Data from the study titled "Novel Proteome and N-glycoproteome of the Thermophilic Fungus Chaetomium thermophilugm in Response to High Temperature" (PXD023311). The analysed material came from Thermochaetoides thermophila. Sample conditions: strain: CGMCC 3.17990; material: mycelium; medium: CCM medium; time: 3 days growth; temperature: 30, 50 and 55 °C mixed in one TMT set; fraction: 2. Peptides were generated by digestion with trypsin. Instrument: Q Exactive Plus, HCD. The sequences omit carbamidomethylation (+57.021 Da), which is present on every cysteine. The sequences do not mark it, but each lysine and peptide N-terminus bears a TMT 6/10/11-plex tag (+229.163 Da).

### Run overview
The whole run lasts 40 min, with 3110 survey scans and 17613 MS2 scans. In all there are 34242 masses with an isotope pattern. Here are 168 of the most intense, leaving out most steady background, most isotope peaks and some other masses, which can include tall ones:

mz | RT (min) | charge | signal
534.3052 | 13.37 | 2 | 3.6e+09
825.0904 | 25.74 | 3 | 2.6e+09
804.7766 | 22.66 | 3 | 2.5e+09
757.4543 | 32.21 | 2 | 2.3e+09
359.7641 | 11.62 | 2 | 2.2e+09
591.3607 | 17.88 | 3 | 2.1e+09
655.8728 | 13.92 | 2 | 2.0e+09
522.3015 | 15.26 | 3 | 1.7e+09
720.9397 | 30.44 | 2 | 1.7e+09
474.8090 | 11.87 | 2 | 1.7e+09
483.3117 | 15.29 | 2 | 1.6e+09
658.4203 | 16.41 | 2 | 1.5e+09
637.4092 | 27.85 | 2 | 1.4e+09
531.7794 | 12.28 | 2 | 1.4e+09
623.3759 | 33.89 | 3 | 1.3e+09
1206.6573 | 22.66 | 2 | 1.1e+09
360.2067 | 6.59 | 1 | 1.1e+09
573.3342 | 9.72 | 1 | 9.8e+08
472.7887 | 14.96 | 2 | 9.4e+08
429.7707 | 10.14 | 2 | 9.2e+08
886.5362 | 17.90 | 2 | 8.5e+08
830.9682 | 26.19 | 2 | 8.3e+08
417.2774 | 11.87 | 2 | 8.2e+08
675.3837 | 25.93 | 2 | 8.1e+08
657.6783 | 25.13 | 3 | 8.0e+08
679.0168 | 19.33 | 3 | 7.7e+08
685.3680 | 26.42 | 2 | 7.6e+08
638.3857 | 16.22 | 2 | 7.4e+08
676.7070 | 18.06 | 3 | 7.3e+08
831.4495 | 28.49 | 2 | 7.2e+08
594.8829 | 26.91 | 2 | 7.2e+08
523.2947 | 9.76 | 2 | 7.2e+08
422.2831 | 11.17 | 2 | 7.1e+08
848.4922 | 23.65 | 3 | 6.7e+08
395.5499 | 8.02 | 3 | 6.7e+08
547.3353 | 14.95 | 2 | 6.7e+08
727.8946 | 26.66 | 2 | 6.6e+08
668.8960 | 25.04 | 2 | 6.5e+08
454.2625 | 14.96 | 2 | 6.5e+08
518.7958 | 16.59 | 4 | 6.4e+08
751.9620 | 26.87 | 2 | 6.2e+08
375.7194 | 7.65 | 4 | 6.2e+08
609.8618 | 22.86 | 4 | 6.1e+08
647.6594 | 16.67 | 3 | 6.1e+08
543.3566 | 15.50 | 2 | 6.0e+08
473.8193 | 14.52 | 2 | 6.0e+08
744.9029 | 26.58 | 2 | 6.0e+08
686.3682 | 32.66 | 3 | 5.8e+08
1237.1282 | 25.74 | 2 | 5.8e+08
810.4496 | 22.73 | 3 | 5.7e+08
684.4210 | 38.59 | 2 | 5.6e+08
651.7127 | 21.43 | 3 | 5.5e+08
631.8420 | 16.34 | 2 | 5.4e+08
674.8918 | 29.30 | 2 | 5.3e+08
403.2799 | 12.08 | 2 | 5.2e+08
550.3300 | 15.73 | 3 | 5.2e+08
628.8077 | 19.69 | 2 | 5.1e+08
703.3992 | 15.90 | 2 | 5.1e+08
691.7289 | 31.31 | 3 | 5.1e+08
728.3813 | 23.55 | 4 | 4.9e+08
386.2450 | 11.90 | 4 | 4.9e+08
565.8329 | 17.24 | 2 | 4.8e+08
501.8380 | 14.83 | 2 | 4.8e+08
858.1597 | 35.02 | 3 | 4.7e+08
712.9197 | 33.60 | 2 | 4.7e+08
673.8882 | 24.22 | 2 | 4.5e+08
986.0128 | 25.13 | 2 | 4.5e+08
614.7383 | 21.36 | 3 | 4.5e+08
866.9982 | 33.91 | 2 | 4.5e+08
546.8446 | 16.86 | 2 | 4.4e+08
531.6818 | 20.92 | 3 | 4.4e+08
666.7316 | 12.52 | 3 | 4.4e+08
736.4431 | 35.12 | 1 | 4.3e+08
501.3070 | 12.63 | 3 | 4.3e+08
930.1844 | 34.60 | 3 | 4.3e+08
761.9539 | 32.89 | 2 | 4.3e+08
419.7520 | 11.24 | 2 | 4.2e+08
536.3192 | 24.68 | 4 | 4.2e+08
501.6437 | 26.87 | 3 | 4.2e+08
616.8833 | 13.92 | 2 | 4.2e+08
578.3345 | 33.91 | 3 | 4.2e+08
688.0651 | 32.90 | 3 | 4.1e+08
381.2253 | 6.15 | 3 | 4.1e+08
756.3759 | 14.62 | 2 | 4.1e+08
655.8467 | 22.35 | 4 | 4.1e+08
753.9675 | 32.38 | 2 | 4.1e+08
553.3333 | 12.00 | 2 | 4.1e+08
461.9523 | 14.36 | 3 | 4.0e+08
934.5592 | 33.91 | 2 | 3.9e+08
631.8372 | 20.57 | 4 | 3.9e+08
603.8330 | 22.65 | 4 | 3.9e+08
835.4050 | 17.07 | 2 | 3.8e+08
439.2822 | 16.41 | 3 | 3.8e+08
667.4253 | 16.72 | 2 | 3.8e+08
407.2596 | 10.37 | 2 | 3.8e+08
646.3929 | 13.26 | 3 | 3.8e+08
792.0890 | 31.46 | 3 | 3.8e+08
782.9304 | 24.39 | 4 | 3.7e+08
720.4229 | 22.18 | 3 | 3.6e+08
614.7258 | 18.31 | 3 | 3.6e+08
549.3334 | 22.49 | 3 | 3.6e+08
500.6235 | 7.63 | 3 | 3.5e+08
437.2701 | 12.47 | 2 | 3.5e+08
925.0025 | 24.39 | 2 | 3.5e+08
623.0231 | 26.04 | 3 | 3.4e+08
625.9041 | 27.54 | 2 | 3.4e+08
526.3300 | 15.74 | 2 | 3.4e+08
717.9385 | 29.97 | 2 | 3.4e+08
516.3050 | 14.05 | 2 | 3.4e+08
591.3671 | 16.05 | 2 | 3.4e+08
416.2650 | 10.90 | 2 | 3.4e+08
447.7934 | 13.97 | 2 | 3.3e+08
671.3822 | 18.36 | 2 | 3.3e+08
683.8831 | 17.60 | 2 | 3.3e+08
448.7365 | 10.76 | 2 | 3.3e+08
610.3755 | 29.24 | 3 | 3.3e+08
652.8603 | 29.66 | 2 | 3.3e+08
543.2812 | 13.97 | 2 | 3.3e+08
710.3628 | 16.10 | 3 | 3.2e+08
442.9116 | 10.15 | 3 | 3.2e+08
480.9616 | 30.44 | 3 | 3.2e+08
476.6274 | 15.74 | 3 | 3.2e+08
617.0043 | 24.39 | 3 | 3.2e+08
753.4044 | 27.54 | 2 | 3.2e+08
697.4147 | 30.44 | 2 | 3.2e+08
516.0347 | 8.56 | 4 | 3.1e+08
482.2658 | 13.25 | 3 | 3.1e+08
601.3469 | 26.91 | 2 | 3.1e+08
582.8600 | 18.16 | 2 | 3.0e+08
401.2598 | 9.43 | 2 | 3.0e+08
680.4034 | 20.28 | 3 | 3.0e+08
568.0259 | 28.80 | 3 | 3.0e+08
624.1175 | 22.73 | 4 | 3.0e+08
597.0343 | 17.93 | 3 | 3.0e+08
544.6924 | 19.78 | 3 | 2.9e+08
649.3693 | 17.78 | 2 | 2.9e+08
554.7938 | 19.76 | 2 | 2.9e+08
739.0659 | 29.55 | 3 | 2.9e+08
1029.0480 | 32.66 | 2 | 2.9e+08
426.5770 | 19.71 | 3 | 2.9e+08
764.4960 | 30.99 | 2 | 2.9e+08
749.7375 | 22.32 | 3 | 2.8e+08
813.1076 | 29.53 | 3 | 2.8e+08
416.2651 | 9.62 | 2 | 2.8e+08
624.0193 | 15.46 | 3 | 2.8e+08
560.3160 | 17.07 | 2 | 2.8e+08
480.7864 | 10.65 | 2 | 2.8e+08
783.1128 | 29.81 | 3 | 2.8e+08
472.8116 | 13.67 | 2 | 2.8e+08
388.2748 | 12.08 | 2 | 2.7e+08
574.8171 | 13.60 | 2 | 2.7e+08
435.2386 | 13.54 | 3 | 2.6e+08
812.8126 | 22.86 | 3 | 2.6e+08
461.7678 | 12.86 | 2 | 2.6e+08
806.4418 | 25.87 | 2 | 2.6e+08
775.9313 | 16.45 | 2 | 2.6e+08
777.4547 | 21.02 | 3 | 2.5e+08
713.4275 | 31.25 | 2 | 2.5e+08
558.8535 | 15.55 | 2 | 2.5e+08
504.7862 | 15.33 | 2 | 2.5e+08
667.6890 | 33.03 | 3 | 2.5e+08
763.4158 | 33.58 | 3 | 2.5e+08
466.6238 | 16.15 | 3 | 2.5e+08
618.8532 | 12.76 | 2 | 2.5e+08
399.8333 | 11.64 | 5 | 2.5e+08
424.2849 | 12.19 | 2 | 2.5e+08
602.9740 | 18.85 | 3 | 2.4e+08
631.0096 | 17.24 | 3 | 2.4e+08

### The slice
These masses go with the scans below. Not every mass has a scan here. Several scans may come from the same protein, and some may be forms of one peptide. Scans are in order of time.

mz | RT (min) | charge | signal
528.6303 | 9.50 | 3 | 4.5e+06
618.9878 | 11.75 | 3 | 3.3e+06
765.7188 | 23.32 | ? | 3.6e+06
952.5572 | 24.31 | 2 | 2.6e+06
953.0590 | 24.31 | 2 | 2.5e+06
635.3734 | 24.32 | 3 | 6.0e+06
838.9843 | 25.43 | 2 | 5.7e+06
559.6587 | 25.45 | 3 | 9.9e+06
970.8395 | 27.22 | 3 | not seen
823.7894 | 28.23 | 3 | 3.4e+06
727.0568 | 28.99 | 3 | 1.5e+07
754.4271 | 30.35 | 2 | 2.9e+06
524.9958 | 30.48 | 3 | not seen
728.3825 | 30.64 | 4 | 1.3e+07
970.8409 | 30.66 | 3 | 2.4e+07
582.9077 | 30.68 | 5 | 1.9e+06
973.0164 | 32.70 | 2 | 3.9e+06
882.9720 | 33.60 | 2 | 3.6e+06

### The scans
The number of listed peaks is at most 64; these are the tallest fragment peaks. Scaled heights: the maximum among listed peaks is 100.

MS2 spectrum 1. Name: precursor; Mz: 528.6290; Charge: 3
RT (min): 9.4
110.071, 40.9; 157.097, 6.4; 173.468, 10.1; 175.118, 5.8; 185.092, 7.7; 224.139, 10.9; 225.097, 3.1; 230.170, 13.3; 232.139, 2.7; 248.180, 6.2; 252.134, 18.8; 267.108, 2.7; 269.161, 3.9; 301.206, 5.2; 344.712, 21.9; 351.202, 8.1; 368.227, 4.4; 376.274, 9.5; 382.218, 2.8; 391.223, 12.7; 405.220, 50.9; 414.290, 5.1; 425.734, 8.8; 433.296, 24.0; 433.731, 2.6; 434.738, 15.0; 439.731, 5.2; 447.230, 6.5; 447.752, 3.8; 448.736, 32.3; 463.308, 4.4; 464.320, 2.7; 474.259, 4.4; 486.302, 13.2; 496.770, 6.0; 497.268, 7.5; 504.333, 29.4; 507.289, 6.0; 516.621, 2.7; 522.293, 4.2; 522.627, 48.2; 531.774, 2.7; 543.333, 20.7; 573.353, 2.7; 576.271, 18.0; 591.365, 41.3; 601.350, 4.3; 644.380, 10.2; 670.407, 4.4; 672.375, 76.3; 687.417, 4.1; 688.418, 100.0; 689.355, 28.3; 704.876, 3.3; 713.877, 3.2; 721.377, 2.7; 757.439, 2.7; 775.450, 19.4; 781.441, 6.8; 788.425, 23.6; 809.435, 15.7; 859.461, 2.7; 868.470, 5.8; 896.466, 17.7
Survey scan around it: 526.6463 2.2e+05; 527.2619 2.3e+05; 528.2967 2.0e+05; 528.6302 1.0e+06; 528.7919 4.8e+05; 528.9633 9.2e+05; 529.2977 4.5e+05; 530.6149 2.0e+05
Putative peptide: AIEEHSPSAGK
Chance of being right: 0.99
Ion assignments:
| m/z | ion |
|---|---|
| 688.418 | y5 |
| 672.375 | b4 |
| 405.220 | b5²⁺ |
| 522.627 | precursor-H2O³⁺ |
| 591.365 | y4 |
| 110.071 | imm(H) |
| 448.736 | b6²⁺ |
| 504.333 | y3 |
| 433.296 | y2 |
| 344.712 | y5²⁺ |
| 543.333 | b3 |
| 775.450 | y6 |
| 896.466 | b6 |
| 809.435 | b5 |
| 230.170 | whole tag |
| 644.380 | a4 |
| 376.274 | y1 |
| 185.092 | internal-SP |
| 497.268 | b7²⁺ |
| 781.441 | a5 |
| 157.097 | internal-SP-CO |
| 868.470 | a6 |
| 439.731 | b6-H2O²⁺ |
| 301.206 | b1 |
| 414.290 | b2 |
| 670.407 | y5-H2O |
| 447.752 | y7-H2O²⁺ |
| 225.097 | internal-HS |
| 531.774 | b8-H2O²⁺ |
| 267.108 | internal-EH |
| 573.353 | y4-H2O |
| 757.439 | y6-H2O |

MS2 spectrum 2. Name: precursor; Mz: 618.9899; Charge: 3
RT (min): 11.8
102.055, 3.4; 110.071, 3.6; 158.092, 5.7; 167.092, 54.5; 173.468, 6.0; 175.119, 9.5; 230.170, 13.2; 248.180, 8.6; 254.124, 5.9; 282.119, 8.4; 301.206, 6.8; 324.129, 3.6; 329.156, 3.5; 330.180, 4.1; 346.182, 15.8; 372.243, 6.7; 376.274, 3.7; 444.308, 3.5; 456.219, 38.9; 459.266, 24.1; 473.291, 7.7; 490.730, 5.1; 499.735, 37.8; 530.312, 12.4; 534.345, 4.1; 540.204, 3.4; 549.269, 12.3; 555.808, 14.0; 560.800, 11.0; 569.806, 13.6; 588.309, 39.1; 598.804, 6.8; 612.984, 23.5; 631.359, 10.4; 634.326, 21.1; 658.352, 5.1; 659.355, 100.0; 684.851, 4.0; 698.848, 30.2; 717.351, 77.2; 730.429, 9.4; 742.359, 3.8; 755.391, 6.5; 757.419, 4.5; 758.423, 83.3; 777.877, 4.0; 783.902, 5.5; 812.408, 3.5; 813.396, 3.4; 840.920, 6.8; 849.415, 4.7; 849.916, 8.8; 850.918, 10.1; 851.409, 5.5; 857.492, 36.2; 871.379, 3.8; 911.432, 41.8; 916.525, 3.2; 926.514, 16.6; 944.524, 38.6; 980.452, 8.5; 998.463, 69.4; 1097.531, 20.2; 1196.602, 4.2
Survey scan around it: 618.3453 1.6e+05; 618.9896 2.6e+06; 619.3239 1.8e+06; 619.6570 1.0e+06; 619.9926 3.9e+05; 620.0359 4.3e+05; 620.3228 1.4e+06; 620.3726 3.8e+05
Putative peptide: GSLTM(+15.99)LGYGAAELNGR
Chance of being right: 0.90
Ion assignments:
| m/z | ion |
|---|---|
| 659.355 | y6 |
| 588.309 | y5 |
| 459.266 | y4 |
| 612.984 | precursor-H2O³⁺ |
| 346.182 | y3 |
| 230.170 | whole tag |
| 560.800 | y11²⁺ |
| 175.119 | y1 |
| 158.092 | y1-NH3 |
| 1196.602 | b10 |
| 330.180 | y6²⁺ |
| 329.156 | y3-NH3 |
| 102.055 | imm(E) |

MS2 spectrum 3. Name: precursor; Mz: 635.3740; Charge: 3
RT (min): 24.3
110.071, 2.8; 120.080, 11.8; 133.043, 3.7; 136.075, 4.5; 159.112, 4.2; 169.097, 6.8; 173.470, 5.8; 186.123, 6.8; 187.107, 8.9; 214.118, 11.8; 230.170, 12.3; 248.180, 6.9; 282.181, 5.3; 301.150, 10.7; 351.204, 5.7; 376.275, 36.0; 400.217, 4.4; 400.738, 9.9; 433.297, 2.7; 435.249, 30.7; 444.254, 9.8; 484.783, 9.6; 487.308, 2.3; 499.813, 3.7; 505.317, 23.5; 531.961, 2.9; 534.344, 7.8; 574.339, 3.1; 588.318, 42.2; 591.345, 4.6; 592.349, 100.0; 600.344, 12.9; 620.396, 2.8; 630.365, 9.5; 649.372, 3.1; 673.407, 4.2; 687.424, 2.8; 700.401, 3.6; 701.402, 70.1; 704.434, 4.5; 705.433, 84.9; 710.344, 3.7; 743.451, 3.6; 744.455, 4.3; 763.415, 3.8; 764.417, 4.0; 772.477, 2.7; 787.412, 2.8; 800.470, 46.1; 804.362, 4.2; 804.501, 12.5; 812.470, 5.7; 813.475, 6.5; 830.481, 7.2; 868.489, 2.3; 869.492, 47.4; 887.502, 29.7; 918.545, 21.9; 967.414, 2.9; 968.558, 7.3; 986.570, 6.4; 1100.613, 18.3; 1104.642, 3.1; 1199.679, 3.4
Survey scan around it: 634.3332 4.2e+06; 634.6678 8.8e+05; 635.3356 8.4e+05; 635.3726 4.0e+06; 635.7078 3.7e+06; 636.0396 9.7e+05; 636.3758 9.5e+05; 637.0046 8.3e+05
Putative peptide: ATGEIVSVNVISEK
Chance of being right: 0.99
Ion assignments:
| m/z | ion |
|---|---|
| 592.349 | y3 |
| 705.433 | y4 |
| 701.402 | b5 |
| 869.492 | b7-H2O |
| 800.470 | b6 |
| 588.318 | b4 |
| 376.275 | y1 |
| 887.502 | b7 |
| 505.317 | y2 |
| 918.545 | y6 |
| 1100.613 | b9 |
| 804.501 | y5 |
| 230.170 | whole tag |
| 214.118 | internal-VN |
| 301.150 | internal-SVN |
| 187.107 | internal-VS |
| 968.558 | b8-H2O |
| 186.123 | internal-VN-CO |
| 169.097 | internal-VS-H2O |
| 986.570 | b8 |
| 400.217 | internal-VSVN |
| 673.407 | a5 |
| 159.112 | internal-VS-CO |
| 1199.679 | b10 |
| 574.339 | y3-H2O |
| 1104.642 | y8 |
| 687.424 | y4-H2O |
| 772.477 | a6 |
| 487.308 | y2-H2O |
Further peaks fit a co-eluting peptide: AITDLSFCNDGTK (3+), giving y3 534.344, b4 630.365, y4 649.372, b5 743.451, y5 763.415, b6 830.481

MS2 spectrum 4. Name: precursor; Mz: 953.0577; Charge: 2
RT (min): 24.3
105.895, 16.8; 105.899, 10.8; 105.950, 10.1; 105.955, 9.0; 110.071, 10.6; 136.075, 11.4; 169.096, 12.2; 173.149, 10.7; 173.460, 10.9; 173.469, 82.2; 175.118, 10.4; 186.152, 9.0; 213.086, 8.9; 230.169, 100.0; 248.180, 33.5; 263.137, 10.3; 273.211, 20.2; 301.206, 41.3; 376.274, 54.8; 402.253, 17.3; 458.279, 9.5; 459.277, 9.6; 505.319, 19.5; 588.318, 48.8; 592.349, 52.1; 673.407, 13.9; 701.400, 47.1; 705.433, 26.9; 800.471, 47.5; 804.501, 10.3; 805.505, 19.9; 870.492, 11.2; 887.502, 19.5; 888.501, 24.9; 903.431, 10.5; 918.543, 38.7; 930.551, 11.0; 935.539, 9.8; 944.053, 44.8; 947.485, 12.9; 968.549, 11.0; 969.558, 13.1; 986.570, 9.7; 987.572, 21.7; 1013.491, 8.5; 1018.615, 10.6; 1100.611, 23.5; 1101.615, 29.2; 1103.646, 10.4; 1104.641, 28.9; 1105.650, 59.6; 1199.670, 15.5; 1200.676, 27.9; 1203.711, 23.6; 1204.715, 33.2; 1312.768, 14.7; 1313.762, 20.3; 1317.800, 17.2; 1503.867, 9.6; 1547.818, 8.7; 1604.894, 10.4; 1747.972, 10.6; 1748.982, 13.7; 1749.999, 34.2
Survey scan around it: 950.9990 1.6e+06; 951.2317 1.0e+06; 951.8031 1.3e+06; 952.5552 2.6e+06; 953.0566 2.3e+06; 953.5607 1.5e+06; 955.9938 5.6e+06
Putative peptide: ATGEIVSVNVISEK selected as M+1
Chance of being right: 0.99
Ion assignments:
| m/z | ion |
|---|---|
| 230.169 | whole tag |
| 1105.650 | y8 13C |
| 376.274 | y1 |
| 592.349 | y3 |
| 588.318 | b4 |
| 800.471 | b6 |
| 701.400 | b5 |
| 301.206 | b1 |
| 918.543 | y6 |
| 1204.715 | y9 13C |
| 1101.615 | b9 13C |
| 1104.641 | y8 |
| 1200.676 | b10 13C |
| 705.433 | y4 |
| 888.501 | b7 13C |
| 1203.711 | y9 |
| 1100.611 | b9 |
| 987.572 | b8 13C |
| 1313.762 | b11 13C |
| 273.211 | a1 |
| 805.505 | y5 13C |
| 887.502 | b7 |
| 505.319 | y2 |
| 402.253 | b2 |
| 1199.670 | b10 |
| 1312.768 | b11 |
| 673.407 | a5 |
| 804.501 | y5 |
| 986.570 | b8 |
| 459.277 | b3 |

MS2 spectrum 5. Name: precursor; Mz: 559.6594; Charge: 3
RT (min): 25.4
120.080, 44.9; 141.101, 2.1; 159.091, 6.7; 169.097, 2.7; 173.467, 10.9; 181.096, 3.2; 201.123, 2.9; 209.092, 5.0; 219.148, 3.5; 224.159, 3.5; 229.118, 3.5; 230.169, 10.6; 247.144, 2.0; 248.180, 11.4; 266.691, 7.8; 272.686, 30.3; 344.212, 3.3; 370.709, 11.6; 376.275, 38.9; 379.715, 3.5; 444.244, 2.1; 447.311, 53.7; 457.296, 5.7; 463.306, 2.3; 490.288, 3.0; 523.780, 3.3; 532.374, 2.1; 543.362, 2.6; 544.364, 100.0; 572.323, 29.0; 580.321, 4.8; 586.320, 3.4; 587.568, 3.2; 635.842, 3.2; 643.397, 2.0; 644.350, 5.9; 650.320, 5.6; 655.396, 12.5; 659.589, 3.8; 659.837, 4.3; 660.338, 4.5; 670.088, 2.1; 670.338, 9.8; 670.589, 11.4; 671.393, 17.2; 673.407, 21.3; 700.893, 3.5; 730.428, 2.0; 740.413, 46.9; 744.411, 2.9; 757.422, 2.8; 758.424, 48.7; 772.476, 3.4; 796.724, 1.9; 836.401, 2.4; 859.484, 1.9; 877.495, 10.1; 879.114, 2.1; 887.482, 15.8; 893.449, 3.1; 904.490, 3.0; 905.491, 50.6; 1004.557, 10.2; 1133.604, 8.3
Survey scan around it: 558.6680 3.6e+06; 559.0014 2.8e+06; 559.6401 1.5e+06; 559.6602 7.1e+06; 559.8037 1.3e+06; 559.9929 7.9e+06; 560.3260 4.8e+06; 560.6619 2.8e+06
Putative peptide: NLDVSFVEPAK
Chance of being right: 0.99
Ion assignments:
| m/z | ion |
|---|---|
| 544.364 | y3 |
| 447.311 | y2 |
| 905.491 | b6 |
| 758.424 | b5 |
| 740.413 | b5-H2O |
| 120.080 | imm(F) |
| 376.275 | y1 |
| 272.686 | y3²⁺ |
| 572.323 | b3 |
| 673.407 | y4 |
| 671.393 | b4 |
| 887.482 | b6-H2O |
| 655.396 | y4-H2O |
| 230.169 | whole tag |
| 1004.557 | b7 |
| 877.495 | a6 |
| 1133.604 | b8 |
| 457.296 | b2 |
| 229.118 | internal-LD |
| 224.159 | y2²⁺ |
| 219.148 | internal-FV-CO |
| 772.476 | y5 |
| 344.212 | b1 |
| 201.123 | internal-LD-CO |
| 169.097 | internal-PA |
| 141.101 | internal-PA-CO |
| 730.428 | a5 |
| 247.144 | internal-FV |
| 643.397 | a4 |

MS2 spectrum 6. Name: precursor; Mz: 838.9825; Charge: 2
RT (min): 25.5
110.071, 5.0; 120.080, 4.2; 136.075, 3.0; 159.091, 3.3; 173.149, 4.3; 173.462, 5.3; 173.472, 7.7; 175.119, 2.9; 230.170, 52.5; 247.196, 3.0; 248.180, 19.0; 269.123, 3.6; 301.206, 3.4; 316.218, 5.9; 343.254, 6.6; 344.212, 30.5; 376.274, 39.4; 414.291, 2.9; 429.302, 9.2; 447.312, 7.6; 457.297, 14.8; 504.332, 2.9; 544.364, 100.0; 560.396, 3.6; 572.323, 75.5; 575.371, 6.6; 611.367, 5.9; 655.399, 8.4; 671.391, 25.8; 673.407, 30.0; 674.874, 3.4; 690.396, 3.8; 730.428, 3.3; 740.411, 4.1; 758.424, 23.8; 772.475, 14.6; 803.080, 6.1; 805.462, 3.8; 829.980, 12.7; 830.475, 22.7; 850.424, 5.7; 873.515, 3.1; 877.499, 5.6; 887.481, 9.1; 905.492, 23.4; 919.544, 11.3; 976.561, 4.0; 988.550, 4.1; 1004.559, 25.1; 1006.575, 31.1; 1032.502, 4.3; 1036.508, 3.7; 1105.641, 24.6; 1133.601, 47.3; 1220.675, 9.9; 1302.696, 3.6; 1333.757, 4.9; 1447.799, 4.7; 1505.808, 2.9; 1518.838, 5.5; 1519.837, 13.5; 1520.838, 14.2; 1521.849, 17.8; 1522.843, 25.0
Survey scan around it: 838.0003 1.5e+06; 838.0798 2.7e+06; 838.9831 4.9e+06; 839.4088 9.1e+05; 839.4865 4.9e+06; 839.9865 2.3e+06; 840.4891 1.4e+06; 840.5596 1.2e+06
Same neutral mass as scan 5, at another charge and at about the same time. Shared peaks include scan 5's b6, b7, b8, y1, y2, y3, y4 and y5.
Putative peptide: NLDVSFVEPAK
Chance of being right: 0.99
Ion assignments:
| m/z | ion |
|---|---|
| 544.364 | y3 |
| 572.323 | b3 |
| 230.170 | whole tag |
| 1133.601 | b8 |
| 376.274 | y1 |
| 1006.575 | y7 |
| 344.212 | b1 |
| 673.407 | y4 |
| 671.391 | b4 |
| 1004.559 | b7 |
| 1105.641 | y8 |
| 758.424 | b5 |
| 905.492 | b6 |
| 830.475 | precursor-NH3²⁺ |
| 457.297 | b2 |
| 772.475 | y5 |
| 829.980 | precursor-H2O²⁺ |
| 919.544 | y6 |
| 1220.675 | y9 |
| 429.302 | a2 |
| 887.481 | b6-H2O |
| 655.399 | y4-H2O |
| 447.312 | y2 |
| 316.218 | a1 |
| 877.499 | a6 |
| 1333.757 | y10 |
| 120.080 | imm(F) |
| 740.411 | b5-H2O |
| 976.561 | a7 |
| 730.428 | a5 |

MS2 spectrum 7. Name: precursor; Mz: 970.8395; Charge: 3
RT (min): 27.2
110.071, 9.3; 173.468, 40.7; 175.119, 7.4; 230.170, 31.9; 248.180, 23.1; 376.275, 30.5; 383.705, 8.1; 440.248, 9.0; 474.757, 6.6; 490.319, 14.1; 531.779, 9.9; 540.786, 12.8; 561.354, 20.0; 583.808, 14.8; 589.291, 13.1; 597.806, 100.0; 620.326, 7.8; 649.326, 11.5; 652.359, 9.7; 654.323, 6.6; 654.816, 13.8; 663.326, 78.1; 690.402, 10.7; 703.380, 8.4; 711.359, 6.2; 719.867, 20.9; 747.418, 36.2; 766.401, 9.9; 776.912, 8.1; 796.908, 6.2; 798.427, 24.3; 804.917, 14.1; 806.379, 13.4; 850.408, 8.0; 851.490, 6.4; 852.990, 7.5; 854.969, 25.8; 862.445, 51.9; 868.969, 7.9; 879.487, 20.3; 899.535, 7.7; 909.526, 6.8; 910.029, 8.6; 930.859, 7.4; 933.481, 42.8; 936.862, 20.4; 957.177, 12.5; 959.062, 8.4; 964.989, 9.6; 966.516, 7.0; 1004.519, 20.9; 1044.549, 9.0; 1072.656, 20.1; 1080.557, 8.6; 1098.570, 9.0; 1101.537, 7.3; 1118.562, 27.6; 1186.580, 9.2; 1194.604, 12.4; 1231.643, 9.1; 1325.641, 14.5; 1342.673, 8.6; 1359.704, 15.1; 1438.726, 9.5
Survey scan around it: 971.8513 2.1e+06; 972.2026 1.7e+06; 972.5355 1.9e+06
Putative peptide: GHLDNISNNMLIGAINAAN(+0.98)GEANK
Chance of being right: 0.99
Ion assignments:
| m/z | ion |
|---|---|
| 597.806 | b9²⁺ |
| 663.326 | b10²⁺ |
| 862.445 | y6 |
| 933.481 | y7 |
| 747.418 | y5 |
| 230.170 | whole tag |
| 376.275 | y1 |
| 1118.562 | y9 |
| 1004.519 | y8 |
| 719.867 | b11²⁺ |
| 879.487 | b6 |
| 561.354 | y3 |
| 1359.704 | y12 |
| 1325.641 | b10 |
| 490.319 | y2 |
| 804.917 | b13²⁺ |
| 654.816 | b10-NH3²⁺ |
| 589.291 | b9-NH3²⁺ |
| 540.786 | b8²⁺ |
| 1194.604 | b9 |
| 690.402 | y4 |
| 766.401 | b5 |
| 531.779 | b8-H2O²⁺ |
| 652.359 | b4 |
| 1438.726 | b11 |
| 110.071 | imm(H) |
| 1231.643 | y10 |
| 440.248 | b6²⁺ |
| 1080.557 | b8 |
| 1342.673 | y12-NH3 |
| 383.705 | b5²⁺ |
| 1101.537 | y9-NH3 |
| 966.516 | b7 |
| 474.757 | b7-H2O²⁺ |
| 654.323 | b10-H2O²⁺ |
| 851.490 | a6 |
| 711.359 | b11-NH3²⁺ |

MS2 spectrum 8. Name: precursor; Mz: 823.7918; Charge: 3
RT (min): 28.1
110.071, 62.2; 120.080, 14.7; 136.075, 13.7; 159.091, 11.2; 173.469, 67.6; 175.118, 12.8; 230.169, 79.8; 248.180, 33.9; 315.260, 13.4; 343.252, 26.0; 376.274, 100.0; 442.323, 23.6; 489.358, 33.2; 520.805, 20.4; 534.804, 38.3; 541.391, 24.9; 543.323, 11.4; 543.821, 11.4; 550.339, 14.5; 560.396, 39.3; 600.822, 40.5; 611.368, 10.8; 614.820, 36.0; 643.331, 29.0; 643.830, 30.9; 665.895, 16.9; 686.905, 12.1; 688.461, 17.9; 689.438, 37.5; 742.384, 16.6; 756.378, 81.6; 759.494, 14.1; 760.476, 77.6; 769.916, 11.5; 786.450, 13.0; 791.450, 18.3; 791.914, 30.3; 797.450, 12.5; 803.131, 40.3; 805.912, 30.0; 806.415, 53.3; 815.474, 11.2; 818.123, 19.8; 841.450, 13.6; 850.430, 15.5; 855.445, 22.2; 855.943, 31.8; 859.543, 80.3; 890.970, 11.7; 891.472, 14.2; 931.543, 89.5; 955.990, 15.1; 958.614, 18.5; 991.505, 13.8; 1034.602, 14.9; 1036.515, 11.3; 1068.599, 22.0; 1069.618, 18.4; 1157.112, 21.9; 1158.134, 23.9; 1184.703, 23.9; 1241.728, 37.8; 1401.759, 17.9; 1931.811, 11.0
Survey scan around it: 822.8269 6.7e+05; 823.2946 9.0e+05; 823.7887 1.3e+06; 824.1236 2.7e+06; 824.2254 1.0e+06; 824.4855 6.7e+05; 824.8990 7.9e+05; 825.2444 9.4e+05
Putative peptide: IVVFAGDHCGPEVVAEAIK
Chance of being right: 0.99
Ion assignments:
| m/z | ion |
|---|---|
| 376.274 | y1 |
| 931.543 | b7 |
| 756.378 | b12²⁺ |
| 859.543 | y6 |
| 230.169 | whole tag |
| 760.476 | y5 |
| 110.071 | imm(H) |
| 806.415 | b13²⁺ 13C |
| 560.396 | y3 |
| 534.804 | b8²⁺ |
| 1241.728 | y10 |
| 689.438 | y4 |
| 614.820 | b9²⁺ |
| 489.358 | y2 |
| 855.943 | y14²⁺ |
| 643.830 | b10²⁺ 13C |
| 805.912 | b13²⁺ |
| 643.331 | b10²⁺ |
| 343.252 | b1 |
| 541.391 | b3 |
| 1184.703 | y9 |
| 442.323 | b2 |
| 855.445 | b14²⁺ |
| 1068.599 | b8 |
| 958.614 | y7 |
| 1401.759 | y11 |
| 688.461 | b4 |
| 955.990 | y16-H2O²⁺ |
| 120.080 | imm(F) |
| 891.472 | b15²⁺ 13C |
| 759.494 | b5 |
| 315.260 | a1 |
| 890.970 | b15²⁺ |
| 769.916 | y12²⁺ |

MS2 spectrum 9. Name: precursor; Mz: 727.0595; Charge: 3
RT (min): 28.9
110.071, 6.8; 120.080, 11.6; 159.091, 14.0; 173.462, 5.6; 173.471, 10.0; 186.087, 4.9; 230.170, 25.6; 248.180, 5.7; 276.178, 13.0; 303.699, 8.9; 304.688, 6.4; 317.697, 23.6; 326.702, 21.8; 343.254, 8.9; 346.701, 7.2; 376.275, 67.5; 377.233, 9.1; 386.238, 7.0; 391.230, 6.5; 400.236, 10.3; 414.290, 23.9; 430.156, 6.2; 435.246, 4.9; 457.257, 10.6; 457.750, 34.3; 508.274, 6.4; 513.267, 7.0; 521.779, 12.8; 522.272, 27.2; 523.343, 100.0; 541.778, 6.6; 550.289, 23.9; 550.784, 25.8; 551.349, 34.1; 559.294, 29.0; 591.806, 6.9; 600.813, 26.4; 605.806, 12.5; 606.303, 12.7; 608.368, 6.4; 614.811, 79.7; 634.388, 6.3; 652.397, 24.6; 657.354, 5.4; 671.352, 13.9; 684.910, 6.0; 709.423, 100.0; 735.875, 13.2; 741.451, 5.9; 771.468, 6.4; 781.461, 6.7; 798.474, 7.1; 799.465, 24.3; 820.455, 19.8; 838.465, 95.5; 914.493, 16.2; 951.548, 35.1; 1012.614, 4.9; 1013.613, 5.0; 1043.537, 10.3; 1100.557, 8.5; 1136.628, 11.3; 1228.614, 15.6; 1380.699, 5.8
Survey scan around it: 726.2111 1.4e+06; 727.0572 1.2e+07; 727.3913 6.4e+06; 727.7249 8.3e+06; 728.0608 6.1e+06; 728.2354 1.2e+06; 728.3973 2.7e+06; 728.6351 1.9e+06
Putative peptide: LAHTFN(+0.98)EGQIEWFK
Chance of being right: 0.99
Ion assignments:
| m/z | ion |
|---|---|
| 523.343 | y2 |
| 709.423 | y3 |
| 838.465 | y4 |
| 614.811 | b9²⁺ |
| 376.275 | y1 |
| 951.548 | y5 |
| 457.750 | b6²⁺ |
| 551.349 | b3 |
| 522.272 | b7²⁺ |
| 550.784 | b8²⁺ |
| 230.170 | whole tag |
| 652.397 | b4 |
| 799.465 | b5 |
| 414.290 | b2 |
| 317.697 | b4-H2O²⁺ |
| 326.702 | b4²⁺ |
| 820.455 | y4-H2O |
| 914.493 | b6 |
| 1228.614 | b9 |
| 159.091 | imm(W) |
| 671.352 | b10²⁺ |
| 735.875 | b11²⁺ |
| 276.178 | b3²⁺ |
| 606.303 | b9-NH3²⁺ |
| 605.806 | b9-H2O²⁺ |
| 120.080 | imm(F) |
| 1136.628 | y7 |
| 1043.537 | b7 |
| 400.236 | b5²⁺ |
| 343.254 | b1 |
| 1100.557 | b8 |
| 346.701 | y3-NH3²⁺ |
| 513.267 | b7-H2O²⁺ |
| 110.071 | imm(H) |
| 781.461 | b5-H2O |
| 541.778 | b8-H2O²⁺ |
| 391.230 | b5-H2O²⁺ |
| 771.468 | a5 |
| 634.388 | b4-H2O |
| 430.156 | internal-N(+0.98)EGQ |
| 1380.699 | y9 |
| 186.087 | internal-GQ |

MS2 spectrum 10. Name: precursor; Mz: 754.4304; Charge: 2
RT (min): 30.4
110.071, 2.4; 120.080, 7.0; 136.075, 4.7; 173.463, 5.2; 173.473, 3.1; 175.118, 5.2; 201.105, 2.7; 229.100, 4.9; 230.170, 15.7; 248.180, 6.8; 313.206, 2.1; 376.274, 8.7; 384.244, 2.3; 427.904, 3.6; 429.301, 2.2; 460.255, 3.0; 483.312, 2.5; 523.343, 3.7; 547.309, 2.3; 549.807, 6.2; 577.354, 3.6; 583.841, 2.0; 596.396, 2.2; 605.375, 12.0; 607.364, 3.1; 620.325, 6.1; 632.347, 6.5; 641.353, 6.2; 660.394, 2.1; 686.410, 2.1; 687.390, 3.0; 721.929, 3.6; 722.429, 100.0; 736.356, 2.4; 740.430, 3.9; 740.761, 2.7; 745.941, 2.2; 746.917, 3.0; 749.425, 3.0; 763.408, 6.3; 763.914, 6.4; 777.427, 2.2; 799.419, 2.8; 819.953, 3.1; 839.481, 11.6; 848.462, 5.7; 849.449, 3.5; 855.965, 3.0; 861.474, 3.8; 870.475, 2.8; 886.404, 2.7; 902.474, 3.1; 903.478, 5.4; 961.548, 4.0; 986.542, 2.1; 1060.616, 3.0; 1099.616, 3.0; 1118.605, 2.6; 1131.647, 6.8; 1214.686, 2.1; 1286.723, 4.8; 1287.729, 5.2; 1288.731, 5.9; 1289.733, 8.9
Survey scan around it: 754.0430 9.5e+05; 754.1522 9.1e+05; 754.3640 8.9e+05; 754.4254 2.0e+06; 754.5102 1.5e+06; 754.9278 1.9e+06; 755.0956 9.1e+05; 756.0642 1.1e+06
Putative peptide: M(+15.99)AVLAGDFLLGR
Chance of being right: 0.90
Ion assignments:
| m/z | ion |
|---|---|
| 722.429 | precursor-CH4SO²⁺ |
| 230.170 | whole tag |
| 605.375 | y5 |
| 839.481 | b7-CH4SO |
| 120.080 | imm(F) |
| 1131.647 | y11 |
| 848.462 | y8 |
| 903.478 | b7 |
| 175.118 | y1 |
| 961.548 | y9 |
| 1060.616 | y10 |
| 483.312 | b3-CH4SO |
| 547.309 | b3 |
| 384.244 | b2-CH4SO |
| 596.396 | b4-CH4SO |
| 777.427 | y7 |
| 660.394 | b4 |
| 986.542 | b8-CH4SO |

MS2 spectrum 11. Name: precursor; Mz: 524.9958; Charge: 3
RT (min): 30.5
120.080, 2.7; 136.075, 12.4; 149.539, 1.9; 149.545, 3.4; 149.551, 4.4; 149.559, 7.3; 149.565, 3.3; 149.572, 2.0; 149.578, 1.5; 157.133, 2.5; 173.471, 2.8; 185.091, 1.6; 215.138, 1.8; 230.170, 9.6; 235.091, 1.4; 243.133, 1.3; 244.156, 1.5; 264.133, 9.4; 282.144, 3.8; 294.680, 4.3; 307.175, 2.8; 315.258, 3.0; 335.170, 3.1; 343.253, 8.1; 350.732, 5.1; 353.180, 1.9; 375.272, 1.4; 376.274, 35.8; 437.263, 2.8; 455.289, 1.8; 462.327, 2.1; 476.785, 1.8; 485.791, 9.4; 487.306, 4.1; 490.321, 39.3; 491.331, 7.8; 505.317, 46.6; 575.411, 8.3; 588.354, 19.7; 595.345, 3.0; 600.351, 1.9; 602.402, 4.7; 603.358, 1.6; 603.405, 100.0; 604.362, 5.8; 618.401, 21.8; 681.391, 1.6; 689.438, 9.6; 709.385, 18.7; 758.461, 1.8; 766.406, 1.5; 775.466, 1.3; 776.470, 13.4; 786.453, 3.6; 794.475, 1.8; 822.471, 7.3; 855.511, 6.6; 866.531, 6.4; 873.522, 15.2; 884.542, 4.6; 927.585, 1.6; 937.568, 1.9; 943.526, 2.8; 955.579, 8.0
Putative peptide: IFLPPSALEK
Chance of being right: 0.99
Ion assignments:
| m/z | ion |
|---|---|
| 603.405 | b3 |
| 505.317 | y2 |
| 490.321 | b2 |
| 376.274 | y1 |
| 618.401 | y3 |
| 873.522 | y6 |
| 776.470 | y5 |
| 689.438 | y4 |
| 230.170 | whole tag |
| 485.791 | y7²⁺ |
| 264.133 | internal-PPS-H2O |
| 575.411 | a3 |
| 343.253 | b1 |
| 955.579 | b7 |
| 855.511 | y6-H2O |
| 866.531 | b6-H2O |
| 884.542 | b6 |
| 487.306 | y2-H2O |
| 282.144 | internal-PPS |
| 315.258 | a1 |
| 437.263 | y6²⁺ |
| 120.080 | imm(F) |
| 462.327 | a2 |
| 353.180 | internal-PPSA |
| 937.568 | b7-H2O |
| 215.138 | internal-LE-CO |
| 758.461 | y5-H2O |
| 476.785 | y7-H2O²⁺ |
| 927.585 | a7 |
| 185.091 | internal-PS |
| 244.156 | y2-H2O²⁺ |
| 243.133 | internal-LE |

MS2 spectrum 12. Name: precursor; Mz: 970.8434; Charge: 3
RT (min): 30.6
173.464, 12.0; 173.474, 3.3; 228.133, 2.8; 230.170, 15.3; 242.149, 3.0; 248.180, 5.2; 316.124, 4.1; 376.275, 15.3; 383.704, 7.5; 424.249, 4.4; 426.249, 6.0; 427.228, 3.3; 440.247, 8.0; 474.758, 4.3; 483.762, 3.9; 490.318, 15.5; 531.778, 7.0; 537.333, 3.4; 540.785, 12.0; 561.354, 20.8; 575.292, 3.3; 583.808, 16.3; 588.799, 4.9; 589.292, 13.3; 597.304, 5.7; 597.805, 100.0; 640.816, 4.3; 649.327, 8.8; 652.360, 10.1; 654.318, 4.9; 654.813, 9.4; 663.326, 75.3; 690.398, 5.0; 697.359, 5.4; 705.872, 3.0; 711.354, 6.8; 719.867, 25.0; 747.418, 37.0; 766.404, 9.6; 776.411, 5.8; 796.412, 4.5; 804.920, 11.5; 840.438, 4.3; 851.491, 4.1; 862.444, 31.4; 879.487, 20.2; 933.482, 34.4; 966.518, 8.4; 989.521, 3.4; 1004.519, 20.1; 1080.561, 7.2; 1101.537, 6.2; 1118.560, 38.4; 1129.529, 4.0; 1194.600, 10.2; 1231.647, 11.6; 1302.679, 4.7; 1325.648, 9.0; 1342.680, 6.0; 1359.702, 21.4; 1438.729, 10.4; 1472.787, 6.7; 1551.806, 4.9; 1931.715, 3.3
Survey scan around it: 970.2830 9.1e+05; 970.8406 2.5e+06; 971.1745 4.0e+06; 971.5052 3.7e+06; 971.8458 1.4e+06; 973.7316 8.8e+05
Same precursor as scan 7, but 3 min later. The peaks in common include scan 7's y4, y5, y6, y7, y8, y9, y10 and y12.
Putative peptide: GHLDNISNNMLIGAINAAN(+0.98)GEANK
Chance of being right: 0.99
Ion assignments:
| m/z | ion |
|---|---|
| 597.805 | b9²⁺ |
| 663.326 | b10²⁺ |
| 1118.560 | y9 |
| 747.418 | y5 |
| 933.482 | y7 |
| 862.444 | y6 |
| 719.867 | b11²⁺ |
| 1359.702 | y12 |
| 561.354 | y3 |
| 879.487 | b6 |
| 1004.519 | y8 |
| 490.318 | y2 |
| 230.170 | whole tag |
| 376.275 | y1 |
| 589.292 | b9-NH3²⁺ |
| 540.785 | b8²⁺ |
| 1231.647 | y10 |
| 804.920 | b13²⁺ |
| 1438.729 | b11 |
| 1194.600 | b9 |
| 652.360 | b4 |
| 766.404 | b5 |
| 654.813 | b10-NH3²⁺ |
| 1325.648 | b10 |
| 966.518 | b7 |
| 440.247 | b6²⁺ |
| 383.704 | b5²⁺ |
| 1080.561 | b8 |
| 531.778 | b8-H2O²⁺ |
| 711.354 | b11-NH3²⁺ |
| 1472.787 | y13 |
| 1101.537 | y9-NH3 |
| 1342.680 | y12-NH3 |
| 776.411 | b12²⁺ |
| 690.398 | y4 |
| 1551.806 | b12 |
| 588.799 | b9-H2O²⁺ |
| 654.318 | b10-H2O²⁺ |
| 1302.679 | y11 |
| 796.412 | b13-NH3²⁺ |
| 424.249 | b2 |
| 474.758 | b7-H2O²⁺ |
| 840.438 | b14²⁺ |
| 851.491 | a6 |
| 316.124 | internal-SNN |
| 483.762 | b7²⁺ |
| 989.521 | b17²⁺ |
| 537.333 | b3 |
| 242.149 | internal-IGA |
| 228.133 | internal-NI |

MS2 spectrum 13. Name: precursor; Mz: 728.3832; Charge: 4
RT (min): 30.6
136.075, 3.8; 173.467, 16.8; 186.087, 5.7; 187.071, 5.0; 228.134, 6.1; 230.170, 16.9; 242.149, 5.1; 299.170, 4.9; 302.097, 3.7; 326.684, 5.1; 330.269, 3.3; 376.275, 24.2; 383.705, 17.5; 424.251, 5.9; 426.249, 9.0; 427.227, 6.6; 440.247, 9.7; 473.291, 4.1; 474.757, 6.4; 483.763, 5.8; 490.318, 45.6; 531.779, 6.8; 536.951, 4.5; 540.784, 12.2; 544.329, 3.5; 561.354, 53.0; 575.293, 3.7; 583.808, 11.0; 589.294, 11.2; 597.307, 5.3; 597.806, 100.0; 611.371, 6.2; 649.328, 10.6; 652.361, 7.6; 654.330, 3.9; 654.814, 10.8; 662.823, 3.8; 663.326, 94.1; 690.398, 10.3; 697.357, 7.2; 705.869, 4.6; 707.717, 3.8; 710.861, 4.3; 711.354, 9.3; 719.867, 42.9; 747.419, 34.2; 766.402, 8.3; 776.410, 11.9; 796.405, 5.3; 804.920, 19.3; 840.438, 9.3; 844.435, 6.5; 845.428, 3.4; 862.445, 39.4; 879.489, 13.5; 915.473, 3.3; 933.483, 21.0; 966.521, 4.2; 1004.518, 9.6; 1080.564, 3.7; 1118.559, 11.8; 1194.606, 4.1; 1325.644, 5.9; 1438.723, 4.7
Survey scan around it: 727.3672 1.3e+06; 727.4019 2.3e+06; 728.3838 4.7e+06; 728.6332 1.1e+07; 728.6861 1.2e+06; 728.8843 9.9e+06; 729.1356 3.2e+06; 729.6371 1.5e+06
Same neutral mass as scan 12, at another charge and at about the same time. Shared peaks include that scan's y2, y3, y4, y5, y6, y7, y8 and y9.
Putative peptide: GHLDNISNNMLIGAINAAN(+0.98)GEANK
Chance of being right: 0.99
Ion assignments:
| m/z | ion |
|---|---|
| 597.806 | b9²⁺ |
| 663.326 | b10²⁺ |
| 561.354 | y3 |
| 490.318 | y2 |
| 719.867 | b11²⁺ |
| 862.445 | y6 |
| 747.419 | y5 |
| 376.275 | y1 |
| 933.483 | y7 |
| 804.920 | b13²⁺ |
| 383.705 | b5²⁺ |
| 230.170 | whole tag |
| 879.489 | b6 |
| 540.784 | b8²⁺ |
| 776.410 | b12²⁺ |
| 1118.559 | y9 |
| 589.294 | b9-NH3²⁺ |
| 654.814 | b10-NH3²⁺ |
| 690.398 | y4 |
| 440.247 | b6²⁺ |
| 1004.518 | y8 |
| 711.354 | b11-NH3²⁺ |
| 840.438 | b14²⁺ |
| 766.402 | b5 |
| 652.361 | b4 |
| 531.779 | b8-H2O²⁺ |
| 844.435 | y6-H2O |
| 474.757 | b7-H2O²⁺ |
| 228.134 | internal-NI |
| 424.251 | b2 |
| 1325.644 | b10 |
| 483.763 | b7²⁺ |
| 186.087 | internal-NA |
| 796.405 | b13-NH3²⁺ |
| 326.684 | b4²⁺ |
| 242.149 | internal-IGA |
| 187.071 | internal-AN(+0.98) |
| 299.170 | internal-AIN |
| 1438.723 | b11 |
| 710.861 | b11-H2O²⁺ |
| 966.521 | b7 |
| 473.291 | y2-NH3 |
| 1194.606 | b9 |
| 1080.564 | b8 |
| 302.097 | internal-N(+0.98)GE |
| 544.329 | y3-NH3 |
| 915.473 | y7-H2O |

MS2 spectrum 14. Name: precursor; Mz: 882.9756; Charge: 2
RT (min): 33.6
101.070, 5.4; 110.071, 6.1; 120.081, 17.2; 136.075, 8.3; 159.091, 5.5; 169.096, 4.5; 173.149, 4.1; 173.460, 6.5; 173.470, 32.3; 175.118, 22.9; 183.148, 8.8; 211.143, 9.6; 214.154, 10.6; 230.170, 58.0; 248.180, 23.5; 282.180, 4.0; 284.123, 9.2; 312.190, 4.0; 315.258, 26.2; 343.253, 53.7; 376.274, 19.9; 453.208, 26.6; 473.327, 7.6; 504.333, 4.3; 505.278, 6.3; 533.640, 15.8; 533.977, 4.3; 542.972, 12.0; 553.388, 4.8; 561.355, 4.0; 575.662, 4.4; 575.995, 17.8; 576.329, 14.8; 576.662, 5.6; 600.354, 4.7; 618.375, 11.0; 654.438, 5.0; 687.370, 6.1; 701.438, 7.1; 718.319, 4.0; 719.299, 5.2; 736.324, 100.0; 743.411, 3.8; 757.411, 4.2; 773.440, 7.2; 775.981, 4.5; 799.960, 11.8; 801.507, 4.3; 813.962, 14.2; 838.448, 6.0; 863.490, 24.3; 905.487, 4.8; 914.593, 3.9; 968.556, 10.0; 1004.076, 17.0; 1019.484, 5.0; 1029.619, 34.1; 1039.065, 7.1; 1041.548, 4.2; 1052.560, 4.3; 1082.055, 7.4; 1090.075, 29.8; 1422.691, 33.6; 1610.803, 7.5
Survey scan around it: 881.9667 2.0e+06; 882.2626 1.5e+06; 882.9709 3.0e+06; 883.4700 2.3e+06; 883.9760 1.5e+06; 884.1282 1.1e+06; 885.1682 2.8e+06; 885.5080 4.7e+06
Putative peptide: LPLTFIDPADYDR
Chance of being right: 0.90
Ion assignments:
| m/z | ion |
|---|---|
| 736.324 | y6 |
| 230.170 | whole tag |
| 343.253 | b1 |
| 1029.619 | b7 |
| 1422.691 | y12 |
| 453.208 | y3 |
| 315.258 | a1 |
| 175.118 | y1 |
| 120.081 | imm(F) |
| 211.143 | internal-PL |
| 284.123 | internal-DPA |
| 183.148 | internal-PL-CO |
| 136.075 | imm(Y) |
| 687.370 | internal-PLTFID |
| 719.299 | y6-NH3 |
| 654.438 | b4 |
| 553.388 | b3 |
| 169.096 | internal-PA |
| 801.507 | b5 |
| 312.190 | internal-PLT |
| 718.319 | y6-H2O |
| 914.593 | b6 |

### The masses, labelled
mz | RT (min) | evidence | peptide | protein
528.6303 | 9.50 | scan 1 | AIEEHSPSAGK | 3-isopropylmalate dehydrogenase (G0S522)
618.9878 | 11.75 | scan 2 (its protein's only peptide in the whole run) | GSLTM(+15.99)LGYGAAELNGR | AAA+ ATPase domain-containing protein (G0RZ07) (rests on one peptide)
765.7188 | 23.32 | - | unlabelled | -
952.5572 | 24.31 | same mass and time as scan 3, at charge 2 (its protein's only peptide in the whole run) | ATGEIVSVNVISEK | 60S ribosomal protein L20 (G0SCE2) (rests on one peptide)
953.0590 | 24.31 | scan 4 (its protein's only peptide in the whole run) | ATGEIVSVNVISEK selected as M+1 | 60S ribosomal protein L20 (G0SCE2) (rests on one peptide)
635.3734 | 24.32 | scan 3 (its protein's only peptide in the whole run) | ATGEIVSVNVISEK | 60S ribosomal protein L20 (G0SCE2) (rests on one peptide)
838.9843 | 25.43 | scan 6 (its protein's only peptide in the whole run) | NLDVSFVEPAK | cystathionine gamma-synthase (G0SAY7) (rests on one peptide)
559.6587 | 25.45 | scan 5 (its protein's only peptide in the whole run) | NLDVSFVEPAK | cystathionine gamma-synthase (G0SAY7) (rests on one peptide)
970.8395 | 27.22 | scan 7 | GHLDNISNNMLIGAINAAN(+0.98)GEANK | Aconitate hydratase, mitochondrial (G0SB45)
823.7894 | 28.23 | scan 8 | IVVFAGDHCGPEVVAEAIK | 3-isopropylmalate dehydrogenase (G0S522)
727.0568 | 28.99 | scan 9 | LAHTFN(+0.98)EGQIEWFK | Aconitate hydratase, mitochondrial (G0SB45)
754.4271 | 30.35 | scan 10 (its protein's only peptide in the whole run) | M(+15.99)AVLAGDFLLGR | Hexaprenyl pyrophosphate synthetase-like protein (G0S2C3) (rests on one peptide)
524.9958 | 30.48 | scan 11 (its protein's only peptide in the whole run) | IFLPPSALEK | Putative ubiquitin fusion degradation protein (G0RYC4) (rests on one peptide)
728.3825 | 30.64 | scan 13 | GHLDNISNNMLIGAINAAN(+0.98)GEANK | Aconitate hydratase, mitochondrial (G0SB45)
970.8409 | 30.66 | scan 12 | GHLDNISNNMLIGAINAAN(+0.98)GEANK | Aconitate hydratase, mitochondrial (G0SB45)
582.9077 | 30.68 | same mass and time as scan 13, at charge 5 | GHLDNISNNMLIGAINAAN(+0.98)GEANK | Aconitate hydratase, mitochondrial (G0SB45)
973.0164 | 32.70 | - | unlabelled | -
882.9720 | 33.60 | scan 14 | LPLTFIDPADYDR | Aconitate hydratase, mitochondrial (G0SB45)

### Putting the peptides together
- Scans 1 and 8: 2 peptides of 3-isopropylmalate dehydrogenase (CTHT_0023800, G0S522, Chaetomium thermophilum). These scans cover residues 793-811 and 815-825 of its 1155 residues.
- Scans 7, 9, 12, 13 and 14: 3 peptides of Aconitate hydratase, mitochondrial (CTHT_0048840, G0SB45, Chaetomium thermophilum). These scans cover residues 592-615, 689-701 and 737-750 of its 764 residues.